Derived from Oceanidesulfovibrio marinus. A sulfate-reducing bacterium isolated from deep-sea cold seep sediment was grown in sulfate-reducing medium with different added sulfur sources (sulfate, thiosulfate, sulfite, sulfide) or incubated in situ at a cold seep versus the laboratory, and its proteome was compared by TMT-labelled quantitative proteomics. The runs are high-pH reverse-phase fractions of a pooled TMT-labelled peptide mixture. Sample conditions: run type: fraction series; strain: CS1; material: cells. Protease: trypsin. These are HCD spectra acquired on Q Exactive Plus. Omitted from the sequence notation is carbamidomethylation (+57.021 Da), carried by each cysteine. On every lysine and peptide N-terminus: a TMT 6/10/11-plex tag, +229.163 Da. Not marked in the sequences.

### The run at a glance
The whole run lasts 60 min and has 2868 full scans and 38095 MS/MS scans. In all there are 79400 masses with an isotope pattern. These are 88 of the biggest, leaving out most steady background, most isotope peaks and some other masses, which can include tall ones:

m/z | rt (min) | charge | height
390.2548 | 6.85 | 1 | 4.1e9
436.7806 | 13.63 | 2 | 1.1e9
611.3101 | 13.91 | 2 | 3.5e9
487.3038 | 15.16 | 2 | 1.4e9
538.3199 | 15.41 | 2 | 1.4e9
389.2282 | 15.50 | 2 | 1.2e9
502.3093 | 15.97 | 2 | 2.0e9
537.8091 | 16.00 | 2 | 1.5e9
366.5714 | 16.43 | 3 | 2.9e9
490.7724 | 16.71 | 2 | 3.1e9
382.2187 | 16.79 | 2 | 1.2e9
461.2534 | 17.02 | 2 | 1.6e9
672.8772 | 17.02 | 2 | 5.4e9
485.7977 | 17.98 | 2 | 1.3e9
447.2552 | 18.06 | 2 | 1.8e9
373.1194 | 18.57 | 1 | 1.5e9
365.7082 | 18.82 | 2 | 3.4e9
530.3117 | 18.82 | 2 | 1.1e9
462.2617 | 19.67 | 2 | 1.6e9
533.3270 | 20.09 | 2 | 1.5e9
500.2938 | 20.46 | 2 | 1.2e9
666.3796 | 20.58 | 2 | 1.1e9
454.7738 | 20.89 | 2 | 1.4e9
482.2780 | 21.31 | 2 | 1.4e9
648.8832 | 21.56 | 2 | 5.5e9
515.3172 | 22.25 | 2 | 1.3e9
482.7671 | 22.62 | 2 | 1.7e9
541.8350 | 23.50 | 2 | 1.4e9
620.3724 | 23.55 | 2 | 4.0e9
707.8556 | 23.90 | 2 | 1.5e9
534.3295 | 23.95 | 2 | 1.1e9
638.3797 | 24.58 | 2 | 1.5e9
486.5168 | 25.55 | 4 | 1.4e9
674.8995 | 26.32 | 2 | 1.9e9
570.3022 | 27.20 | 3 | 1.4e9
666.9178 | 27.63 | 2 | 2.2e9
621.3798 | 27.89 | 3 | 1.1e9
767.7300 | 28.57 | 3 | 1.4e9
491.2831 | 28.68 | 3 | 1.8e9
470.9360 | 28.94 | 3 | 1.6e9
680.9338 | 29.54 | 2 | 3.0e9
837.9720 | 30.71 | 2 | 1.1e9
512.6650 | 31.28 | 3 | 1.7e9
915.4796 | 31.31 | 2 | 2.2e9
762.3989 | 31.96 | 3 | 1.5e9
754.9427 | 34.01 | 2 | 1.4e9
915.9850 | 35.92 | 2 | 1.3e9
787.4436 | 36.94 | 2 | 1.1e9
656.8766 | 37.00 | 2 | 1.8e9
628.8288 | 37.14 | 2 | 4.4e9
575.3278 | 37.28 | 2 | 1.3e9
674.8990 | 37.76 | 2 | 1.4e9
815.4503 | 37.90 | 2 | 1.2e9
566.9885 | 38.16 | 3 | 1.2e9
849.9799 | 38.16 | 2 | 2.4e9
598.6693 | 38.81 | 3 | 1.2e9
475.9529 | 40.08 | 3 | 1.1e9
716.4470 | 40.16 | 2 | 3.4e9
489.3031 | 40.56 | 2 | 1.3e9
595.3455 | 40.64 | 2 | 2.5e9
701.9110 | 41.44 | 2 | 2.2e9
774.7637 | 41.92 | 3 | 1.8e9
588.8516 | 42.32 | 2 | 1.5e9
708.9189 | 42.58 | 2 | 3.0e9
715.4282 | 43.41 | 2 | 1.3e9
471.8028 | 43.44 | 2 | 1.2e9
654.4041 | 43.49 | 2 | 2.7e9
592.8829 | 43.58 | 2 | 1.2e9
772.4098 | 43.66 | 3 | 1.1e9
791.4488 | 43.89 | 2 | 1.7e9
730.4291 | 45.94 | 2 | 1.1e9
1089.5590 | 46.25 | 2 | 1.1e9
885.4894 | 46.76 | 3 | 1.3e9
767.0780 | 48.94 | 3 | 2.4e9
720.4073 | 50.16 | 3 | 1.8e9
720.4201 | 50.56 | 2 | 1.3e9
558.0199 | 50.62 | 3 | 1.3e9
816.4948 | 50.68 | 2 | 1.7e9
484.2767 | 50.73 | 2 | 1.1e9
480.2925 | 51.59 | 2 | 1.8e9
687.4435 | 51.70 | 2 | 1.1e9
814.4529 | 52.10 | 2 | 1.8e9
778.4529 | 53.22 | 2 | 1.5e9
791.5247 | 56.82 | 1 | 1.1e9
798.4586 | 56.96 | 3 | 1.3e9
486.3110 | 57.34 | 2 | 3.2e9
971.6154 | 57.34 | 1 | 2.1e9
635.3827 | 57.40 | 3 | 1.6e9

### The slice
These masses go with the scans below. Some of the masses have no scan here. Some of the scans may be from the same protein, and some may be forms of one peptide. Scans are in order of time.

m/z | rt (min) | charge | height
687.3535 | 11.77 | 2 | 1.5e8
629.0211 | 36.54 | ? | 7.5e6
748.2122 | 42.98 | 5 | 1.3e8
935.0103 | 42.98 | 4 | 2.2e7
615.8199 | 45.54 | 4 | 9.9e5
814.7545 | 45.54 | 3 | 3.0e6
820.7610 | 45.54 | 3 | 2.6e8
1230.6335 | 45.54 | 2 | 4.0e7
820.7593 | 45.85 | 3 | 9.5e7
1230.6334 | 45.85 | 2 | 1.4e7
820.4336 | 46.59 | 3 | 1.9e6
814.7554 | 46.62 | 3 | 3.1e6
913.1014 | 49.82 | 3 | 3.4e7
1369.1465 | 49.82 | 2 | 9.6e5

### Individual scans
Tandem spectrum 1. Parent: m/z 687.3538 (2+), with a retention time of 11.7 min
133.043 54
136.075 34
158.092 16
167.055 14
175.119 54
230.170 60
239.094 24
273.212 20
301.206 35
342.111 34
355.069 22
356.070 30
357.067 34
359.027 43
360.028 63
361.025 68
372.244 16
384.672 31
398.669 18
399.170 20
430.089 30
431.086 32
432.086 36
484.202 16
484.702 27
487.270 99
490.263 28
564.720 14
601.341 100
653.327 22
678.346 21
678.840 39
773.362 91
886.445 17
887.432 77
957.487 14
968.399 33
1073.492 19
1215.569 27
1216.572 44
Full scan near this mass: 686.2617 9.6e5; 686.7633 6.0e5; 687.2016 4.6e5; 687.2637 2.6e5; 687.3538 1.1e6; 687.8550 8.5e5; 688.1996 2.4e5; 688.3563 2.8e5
Interpreted peaks:
  175.119 y(1)+
  601.341 y(6)+
  887.432 y(9)+
  1073.492 y(11)+
  301.206 b(1)+
  372.244 b(2)+
  487.270 b(3)+
  773.362 b(6)+
  886.445 b(7)+
  957.487 b(8)+
  158.092 y(1)-NH3+
  273.212 a(1)+
  678.346 precursor-H2O++
  678.840 precursor-NH3++
  230.170 whole tag
Assignment: AADGNDIANGAR
Estimated probability: 99%

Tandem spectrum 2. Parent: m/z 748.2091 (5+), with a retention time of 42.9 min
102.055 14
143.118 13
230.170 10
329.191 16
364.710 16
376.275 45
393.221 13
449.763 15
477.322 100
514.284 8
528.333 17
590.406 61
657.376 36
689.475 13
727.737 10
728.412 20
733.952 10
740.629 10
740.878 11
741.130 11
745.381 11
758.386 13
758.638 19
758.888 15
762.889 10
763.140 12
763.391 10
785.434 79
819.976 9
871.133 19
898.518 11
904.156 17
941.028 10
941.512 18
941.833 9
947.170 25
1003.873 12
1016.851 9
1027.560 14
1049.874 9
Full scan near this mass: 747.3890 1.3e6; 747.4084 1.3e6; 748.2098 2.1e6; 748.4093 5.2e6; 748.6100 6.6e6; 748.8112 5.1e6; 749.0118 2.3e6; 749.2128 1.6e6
Interpreted peaks:
  376.275 y(1)+
  477.322 y(2)+
  590.406 y(3)+
  689.475 y(4)+
  733.952 y(9)++
  819.976 y(11)++
  941.028 y(13)++
  871.133 y(19)+++
  904.156 y(20)+++
  947.170 y(21)+++
  1003.873 y(23)+++
  528.333 b(3)+
  657.376 b(4)+
  728.412 b(5)+
  785.434 b(6)+
  898.518 b(7)+
  1027.560 b(8)+
  1016.851 b(24)+++
  1049.874 b(25)+++
  102.055 immonium E
  230.170 whole tag
Assignment: LANEAGIEVIEHDHVNQGDKDFSAVLTK
Estimated probability: 99%

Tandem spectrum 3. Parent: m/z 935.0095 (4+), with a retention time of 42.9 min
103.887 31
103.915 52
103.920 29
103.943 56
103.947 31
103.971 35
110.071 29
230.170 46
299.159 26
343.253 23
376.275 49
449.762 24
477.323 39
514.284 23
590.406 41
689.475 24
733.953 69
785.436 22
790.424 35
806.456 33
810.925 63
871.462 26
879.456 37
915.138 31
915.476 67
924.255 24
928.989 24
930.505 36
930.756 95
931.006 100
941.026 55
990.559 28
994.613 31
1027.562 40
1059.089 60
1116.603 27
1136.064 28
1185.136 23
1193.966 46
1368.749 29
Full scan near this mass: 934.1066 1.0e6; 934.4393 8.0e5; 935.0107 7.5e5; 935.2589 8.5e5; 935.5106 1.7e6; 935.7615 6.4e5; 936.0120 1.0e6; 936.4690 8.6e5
Same neutral mass as scan 2, at another charge and at about the same time. Shared peaks include scan 2's b(6)+, b(8)+, y(1)+, y(2)+, y(3)+, y(4)+, y(9)++ and y(13)++.
Interpreted peaks:
  376.275 y(1)+
  477.323 y(2)+
  590.406 y(3)+
  689.475 y(4)+
  994.613 y(7)+
  733.953 y(9)++
  941.026 y(13)++
  990.559 y(14)++
  1059.089 y(15)++
  1116.603 y(16)++
  1185.136 y(17)++
  790.424 y(17)+++
  343.253 b(1)+
  785.436 b(6)+
  1027.562 b(8)+
  1368.749 b(11)+
  810.925 b(13)++
  879.456 b(14)++
  928.989 b(15)++
  1136.064 b(19)++
  915.138 b(21)+++
  930.505 precursor-H2O++++
  930.756 precursor-NH3++++
  110.071 immonium H
  230.170 whole tag
  915.476 b(21)+++ M+1
  931.006 precursor-NH3++++ M+1
Assignment: LANEAGIEVIEHDHVNQGDKDFSAVLTK
Estimated probability: 99%

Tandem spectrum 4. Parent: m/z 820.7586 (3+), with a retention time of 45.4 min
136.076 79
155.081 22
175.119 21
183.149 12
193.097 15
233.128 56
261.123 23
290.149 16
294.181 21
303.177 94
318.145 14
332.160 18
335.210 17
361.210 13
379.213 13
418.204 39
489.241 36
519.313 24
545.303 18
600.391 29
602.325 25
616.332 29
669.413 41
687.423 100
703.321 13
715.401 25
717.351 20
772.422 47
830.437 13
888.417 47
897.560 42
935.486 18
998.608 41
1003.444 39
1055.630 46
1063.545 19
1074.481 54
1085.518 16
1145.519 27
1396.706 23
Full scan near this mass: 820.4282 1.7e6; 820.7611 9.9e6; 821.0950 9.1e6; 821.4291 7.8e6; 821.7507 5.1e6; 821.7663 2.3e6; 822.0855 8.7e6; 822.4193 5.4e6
Interpreted peaks:
  175.119 y(1)+
  303.177 y(3)+
  418.204 y(4)+
  489.241 y(5)+
  602.325 y(6)+
  717.351 y(7)+
  888.417 y(9)+
  1003.444 y(10)+
  1074.481 y(11)+
  1145.519 y(12)+
  703.321 y(14)++
  600.391 b(4)+
  687.423 b(5)+
  897.560 b(7)+
  998.608 b(8)+
  1055.630 b(9)+
  669.413 b(5)-H2O+
  155.081 GP internal
  233.128 PY-CO internal
  261.123 PY internal
  318.145 GPY internal
  332.160 PYA internal
  136.076 immonium Y
Assignment: IGSLSPLTGPYAADGNDIAN[+0.9840]GAR
Estimated probability: 99%

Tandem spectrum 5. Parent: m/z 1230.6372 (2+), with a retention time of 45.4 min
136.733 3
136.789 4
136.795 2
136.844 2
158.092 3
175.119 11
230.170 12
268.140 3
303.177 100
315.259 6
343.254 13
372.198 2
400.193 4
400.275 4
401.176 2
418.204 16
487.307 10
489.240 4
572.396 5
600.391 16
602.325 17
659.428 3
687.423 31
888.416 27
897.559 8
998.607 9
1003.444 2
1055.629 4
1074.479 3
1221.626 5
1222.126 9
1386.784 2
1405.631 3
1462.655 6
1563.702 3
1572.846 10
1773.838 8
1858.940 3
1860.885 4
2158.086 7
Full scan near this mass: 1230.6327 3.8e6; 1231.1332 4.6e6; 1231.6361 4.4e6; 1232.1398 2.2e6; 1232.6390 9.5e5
Same neutral mass as scan 4, in a different charge state and at about the same time. The peaks in common include that scan's y(1)+, y(3)+, y(4)+, y(5)+, y(6)+, y(9)+, y(10)+ and y(11)+.
Interpreted peaks:
  175.119 y(1)+
  303.177 y(3)+
  418.204 y(4)+
  489.240 y(5)+
  602.325 y(6)+
  888.416 y(9)+
  1003.444 y(10)+
  1074.479 y(11)+
  1405.631 y(14)+
  1462.655 y(15)+
  1563.702 y(16)+
  1773.838 y(18)+
  1860.885 y(19)+
  343.254 b(1)+
  400.275 b(2)+
  487.307 b(3)+
  600.391 b(4)+
  687.423 b(5)+
  897.559 b(7)+
  998.607 b(8)+
  1055.629 b(9)+
  1386.784 b(12)+
  1572.846 b(14)+
  1858.940 b(17)+
  2158.086 b(20)+
  158.092 y(1)-NH3+
  400.193 y(4)-H2O+
  401.176 y(4)-NH3+
  315.259 a(1)+
  572.396 a(4)+
  659.428 a(5)+
  1221.626 precursor-H2O++
  1222.126 precursor-NH3++
  230.170 whole tag
Assignment: IGSLSPLTGPYAADGNDIAN[+0.9840]GAR
Estimated probability: 99%

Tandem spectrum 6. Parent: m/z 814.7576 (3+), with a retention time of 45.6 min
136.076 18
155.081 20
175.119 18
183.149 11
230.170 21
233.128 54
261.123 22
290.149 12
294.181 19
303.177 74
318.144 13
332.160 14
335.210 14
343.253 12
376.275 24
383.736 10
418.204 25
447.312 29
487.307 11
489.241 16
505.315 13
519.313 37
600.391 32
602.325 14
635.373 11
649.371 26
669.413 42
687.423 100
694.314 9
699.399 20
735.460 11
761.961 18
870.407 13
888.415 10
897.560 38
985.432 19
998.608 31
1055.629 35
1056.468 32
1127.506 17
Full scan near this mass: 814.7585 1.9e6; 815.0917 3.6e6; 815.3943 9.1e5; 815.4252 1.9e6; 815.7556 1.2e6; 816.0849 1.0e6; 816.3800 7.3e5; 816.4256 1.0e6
Interpreted peaks:
  175.119 y(1)+
  303.177 y(3)+
  870.407 y(9)+
  985.432 y(10)+
  1056.468 y(11)+
  1127.506 y(12)+
  694.314 y(14)++
  343.253 b(1)+
  487.307 b(3)+
  600.391 b(4)+
  687.423 b(5)+
  897.560 b(7)+
  998.608 b(8)+
  1055.629 b(9)+
  669.413 b(5)-H2O+
  155.081 GP internal
  233.128 PY-CO internal
  261.123 PY internal
  318.144 GPY internal
  332.160 PYA internal
  136.076 immonium Y
  230.170 whole tag
Assignment: IGSLSPLTGPYAADGNDIAN[-17.0265]GAR
Estimated probability: 35%
Lower-ranked matches: IGSLSPLTGPYAADGN[-17.0265]DIANGAR [35%]
These differ only in where the modification sits.

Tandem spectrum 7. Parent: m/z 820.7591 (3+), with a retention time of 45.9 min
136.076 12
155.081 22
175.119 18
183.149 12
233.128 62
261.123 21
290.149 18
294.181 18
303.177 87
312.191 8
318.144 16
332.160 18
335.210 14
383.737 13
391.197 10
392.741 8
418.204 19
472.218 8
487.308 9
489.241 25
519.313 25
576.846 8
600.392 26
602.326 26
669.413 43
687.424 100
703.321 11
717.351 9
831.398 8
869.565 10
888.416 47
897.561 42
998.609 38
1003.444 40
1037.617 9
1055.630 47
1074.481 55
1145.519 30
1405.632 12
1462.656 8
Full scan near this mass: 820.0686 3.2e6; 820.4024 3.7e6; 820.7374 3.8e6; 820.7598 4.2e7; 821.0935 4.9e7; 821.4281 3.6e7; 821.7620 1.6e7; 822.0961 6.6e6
Same precursor as scan 4. Shared peaks include scan 4's y(5)+, y(6)+, y(7)+, y(9)+, y(10)+, y(11)+, y(12)+ and y(14)++.
Interpreted peaks:
  175.119 y(1)+
  303.177 y(3)+
  418.204 y(4)+
  489.241 y(5)+
  602.326 y(6)+
  717.351 y(7)+
  831.398 y(8)+
  888.416 y(9)+
  1003.444 y(10)+
  1074.481 y(11)+
  1145.519 y(12)+
  1405.632 y(14)+
  703.321 y(14)++
  1462.656 y(15)+
  487.308 b(3)+
  600.392 b(4)+
  687.424 b(5)+
  897.561 b(7)+
  998.609 b(8)+
  1055.630 b(9)+
  472.218 y(5)-NH3+
  669.413 b(5)-H2O+
  1037.617 b(9)-H2O+
  869.565 a(7)+
  155.081 GP internal
  233.128 PY-CO internal
  261.123 PY internal
  294.181 PLT-H2O internal
  312.191 PLT internal
  318.144 GPY internal
  332.160 PYA internal
  136.076 immonium Y
Assignment: IGSLSPLTGPYAADGNDIAN[+0.9840]GAR
Estimated probability: 99%

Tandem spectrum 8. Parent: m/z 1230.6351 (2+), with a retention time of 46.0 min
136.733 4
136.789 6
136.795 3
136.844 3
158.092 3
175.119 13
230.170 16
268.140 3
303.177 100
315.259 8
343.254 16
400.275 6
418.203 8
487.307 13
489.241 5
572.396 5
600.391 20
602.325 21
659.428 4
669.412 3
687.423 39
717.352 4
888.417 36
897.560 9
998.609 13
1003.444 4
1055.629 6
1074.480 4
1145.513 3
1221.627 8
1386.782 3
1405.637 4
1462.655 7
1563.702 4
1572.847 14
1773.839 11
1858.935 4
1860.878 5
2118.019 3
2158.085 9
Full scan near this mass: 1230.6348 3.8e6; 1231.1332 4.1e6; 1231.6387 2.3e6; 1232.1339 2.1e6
The same neutral mass as scan 7, in a different charge state and at about the same time. Shared peaks include that scan's y(6)+, y(7)+, y(9)+, y(10)+, y(11)+, y(12)+, y(14)+ and y(15)+.
Interpreted peaks:
  175.119 y(1)+
  303.177 y(3)+
  418.203 y(4)+
  489.241 y(5)+
  602.325 y(6)+
  717.352 y(7)+
  888.417 y(9)+
  1003.444 y(10)+
  1074.480 y(11)+
  1145.513 y(12)+
  1405.637 y(14)+
  1462.655 y(15)+
  1563.702 y(16)+
  1773.839 y(18)+
  1860.878 y(19)+
  2118.019 y(22)+
  343.254 b(1)+
  400.275 b(2)+
  487.307 b(3)+
  600.391 b(4)+
  687.423 b(5)+
  897.560 b(7)+
  998.609 b(8)+
  1055.629 b(9)+
  1386.782 b(12)+
  1572.847 b(14)+
  1858.935 b(17)+
  2158.085 b(20)+
  158.092 y(1)-NH3+
  669.412 b(5)-H2O+
  315.259 a(1)+
  572.396 a(4)+
  659.428 a(5)+
  1221.627 precursor-H2O++
  230.170 whole tag
Assignment: IGSLSPLTGPYAADGNDIAN[+0.9840]GAR
Estimated probability: 99%

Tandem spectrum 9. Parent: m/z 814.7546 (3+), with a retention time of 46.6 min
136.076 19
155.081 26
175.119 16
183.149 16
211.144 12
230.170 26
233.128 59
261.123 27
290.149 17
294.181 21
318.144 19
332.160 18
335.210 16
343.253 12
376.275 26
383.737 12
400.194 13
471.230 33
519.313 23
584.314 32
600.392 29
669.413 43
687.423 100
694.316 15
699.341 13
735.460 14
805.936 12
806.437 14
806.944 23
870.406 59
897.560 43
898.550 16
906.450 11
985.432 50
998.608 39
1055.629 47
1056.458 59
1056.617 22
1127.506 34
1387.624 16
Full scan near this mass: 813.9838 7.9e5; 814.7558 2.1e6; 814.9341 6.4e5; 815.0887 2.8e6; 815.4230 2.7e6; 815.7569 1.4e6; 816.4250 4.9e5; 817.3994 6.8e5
Compared with scan 4, the neutral mass is about 18.01 Da lighter. The peaks in common include scan 4's b(4)+, b(5)+, b(7)+, b(8)+, b(9)+ and y(1)+. Shifted by that mass: scan 4's y(4)+ to 400.194, y(5)+ to 471.230, y(6)+ to 584.314, y(7)+ to 699.341, y(9)+ to 870.406.
Interpreted peaks:
  175.119 y(1)+
  400.194 y(4)+
  471.230 y(5)+
  584.314 y(6)+
  699.341 y(7)+
  870.406 y(9)+
  985.432 y(10)+
  1127.506 y(12)+
  1387.624 y(14)+
  694.316 y(14)++
  343.253 b(1)+
  600.392 b(4)+
  687.423 b(5)+
  897.560 b(7)+
  998.608 b(8)+
  1055.629 b(9)+
  669.413 b(5)-H2O+
  155.081 GP internal
  183.149 PL-CO internal
  211.144 PL internal
  233.128 PY-CO internal
  261.123 PY internal
  318.144 GPY internal
  332.160 PYA internal
  136.076 immonium Y
  230.170 whole tag
Assignment: IGSLSPLTGPYAADGNDIAN[-17.0265]GAR
Estimated probability: 70%

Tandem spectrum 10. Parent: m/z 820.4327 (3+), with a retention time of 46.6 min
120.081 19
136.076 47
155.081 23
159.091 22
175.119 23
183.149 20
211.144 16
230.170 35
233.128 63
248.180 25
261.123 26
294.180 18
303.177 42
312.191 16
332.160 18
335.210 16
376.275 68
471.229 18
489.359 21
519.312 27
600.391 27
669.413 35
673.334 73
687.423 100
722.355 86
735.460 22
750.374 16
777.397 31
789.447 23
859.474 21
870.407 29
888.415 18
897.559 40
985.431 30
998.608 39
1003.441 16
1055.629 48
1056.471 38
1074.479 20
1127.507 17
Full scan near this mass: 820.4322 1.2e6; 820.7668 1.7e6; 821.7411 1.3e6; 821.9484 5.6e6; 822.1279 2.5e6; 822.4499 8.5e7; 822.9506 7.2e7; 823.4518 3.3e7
Against scan 4, this peptide measures about 0.98 Da lighter. Shared peaks include that scan's b(4)+, b(5)+, b(7)+, b(8)+, b(9)+, y(1)+ and y(3)+.
Interpreted peaks:
  175.119 y(1)+
  303.177 y(3)+
  600.391 b(4)+
  687.423 b(5)+
  897.559 b(7)+
  998.608 b(8)+
  1055.629 b(9)+
  471.229 y(5)-NH3+
  870.407 y(9)-NH3+
  985.431 y(10)-NH3+
  1056.471 y(11)-NH3+
  1127.507 y(12)-NH3+
  669.413 b(5)-H2O+
  155.081 GP internal
  183.149 PL-CO internal
  211.144 PL internal
  233.128 PY-CO internal
  261.123 PY internal
  294.180 PLT-H2O internal
  312.191 PLT internal
  332.160 PYA internal
  136.076 immonium Y
  230.170 whole tag
Assignment: IGSLSPLTGPYAADGNDIANGAR
Estimated probability: 90%

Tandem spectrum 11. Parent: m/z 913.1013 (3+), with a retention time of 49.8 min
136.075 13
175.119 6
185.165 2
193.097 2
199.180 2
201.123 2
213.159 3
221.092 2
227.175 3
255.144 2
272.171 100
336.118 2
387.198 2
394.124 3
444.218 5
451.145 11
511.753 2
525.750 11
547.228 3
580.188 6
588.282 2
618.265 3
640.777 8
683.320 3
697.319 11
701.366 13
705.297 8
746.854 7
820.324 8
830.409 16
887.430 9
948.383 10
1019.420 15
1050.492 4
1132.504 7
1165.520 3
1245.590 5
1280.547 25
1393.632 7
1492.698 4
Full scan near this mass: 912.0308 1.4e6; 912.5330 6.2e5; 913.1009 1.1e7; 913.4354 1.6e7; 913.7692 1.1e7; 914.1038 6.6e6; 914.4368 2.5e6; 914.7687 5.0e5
Interpreted peaks:
  175.119 y(1)+
  272.171 y(2)+
  387.198 y(3)+
  547.228 y(4)+
  618.265 y(5)+
  705.297 y(6)+
  820.324 y(7)+
  948.383 y(8)+
  1019.420 y(9)+
  1132.504 y(10)+
  1245.590 y(11)+
  588.282 b(4)+
  701.366 b(5)+
  830.409 b(6)+
  887.430 b(7)+
  1050.492 b(8)+
  1165.520 b(9)+
  1280.547 b(10)+
  1393.632 b(11)+
  1492.698 b(12)+
  255.144 y(2)-NH3+
  185.165 IV-CO internal
  193.097 GY-CO internal
  199.180 LL-CO internal
  213.159 IV internal
  221.092 GY internal
  227.175 LL internal
  336.118 GYD internal
  394.124 YDD internal
  451.145 GYDD internal
  136.075 immonium Y
Assignment: DEGGIEGYDDIVLLAQDSACDPR
Estimated probability: 99%

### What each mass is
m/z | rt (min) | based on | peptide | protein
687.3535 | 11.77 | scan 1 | AADGNDIANGAR | Branched-chain amino acid ABC transporter substrate-binding protein (A0A6P1ZNW6)
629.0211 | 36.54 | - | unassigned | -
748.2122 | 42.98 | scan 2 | LANEAGIEVIEHDHVNQGDKDFSAVLTK | Branched-chain amino acid ABC transporter substrate-binding protein (A0A6P1ZNW6)
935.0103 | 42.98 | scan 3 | LANEAGIEVIEHDHVNQGDKDFSAVLTK | Branched-chain amino acid ABC transporter substrate-binding protein (A0A6P1ZNW6)
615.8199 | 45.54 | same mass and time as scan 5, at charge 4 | IGSLSPLTGPYAADGNDIAN[+0.9840]GAR | Branched-chain amino acid ABC transporter substrate-binding protein (A0A6P1ZNW6)
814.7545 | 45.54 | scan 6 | IGSLSPLTGPYAADGNDIAN[-17.0265]GAR (only a guess) | Branched-chain amino acid ABC transporter substrate-binding protein (A0A6P1ZNW6), if the peptide is right
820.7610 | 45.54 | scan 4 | IGSLSPLTGPYAADGNDIAN[+0.9840]GAR | Branched-chain amino acid ABC transporter substrate-binding protein (A0A6P1ZNW6)
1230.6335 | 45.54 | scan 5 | IGSLSPLTGPYAADGNDIAN[+0.9840]GAR | Branched-chain amino acid ABC transporter substrate-binding protein (A0A6P1ZNW6)
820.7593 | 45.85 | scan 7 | IGSLSPLTGPYAADGNDIAN[+0.9840]GAR | Branched-chain amino acid ABC transporter substrate-binding protein (A0A6P1ZNW6)
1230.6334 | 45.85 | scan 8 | IGSLSPLTGPYAADGNDIAN[+0.9840]GAR | Branched-chain amino acid ABC transporter substrate-binding protein (A0A6P1ZNW6)
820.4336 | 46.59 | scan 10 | IGSLSPLTGPYAADGNDIANGAR | Branched-chain amino acid ABC transporter substrate-binding protein (A0A6P1ZNW6)
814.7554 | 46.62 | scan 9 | IGSLSPLTGPYAADGNDIAN[-17.0265]GAR (uncertain) | Branched-chain amino acid ABC transporter substrate-binding protein (A0A6P1ZNW6), if the peptide is right
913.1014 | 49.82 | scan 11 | DEGGIEGYDDIVLLAQDSACDPR | Branched-chain amino acid ABC transporter substrate-binding protein (A0A6P1ZNW6)
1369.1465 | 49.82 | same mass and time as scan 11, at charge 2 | DEGGIEGYDDIVLLAQDSACDPR | Branched-chain amino acid ABC transporter substrate-binding protein (A0A6P1ZNW6)

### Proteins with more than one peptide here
- Scans 1, 2, 3, 4, 5, 7, 8, 10 and 11: 4 peptides of Branched-chain amino acid ABC transporter substrate-binding protein (DQK91_04950, A0A6P1ZNW6). These scans cover residues 30-52, 60-82 and 187-214 of its 377 residues. Scans 6 and 9 may belong here too.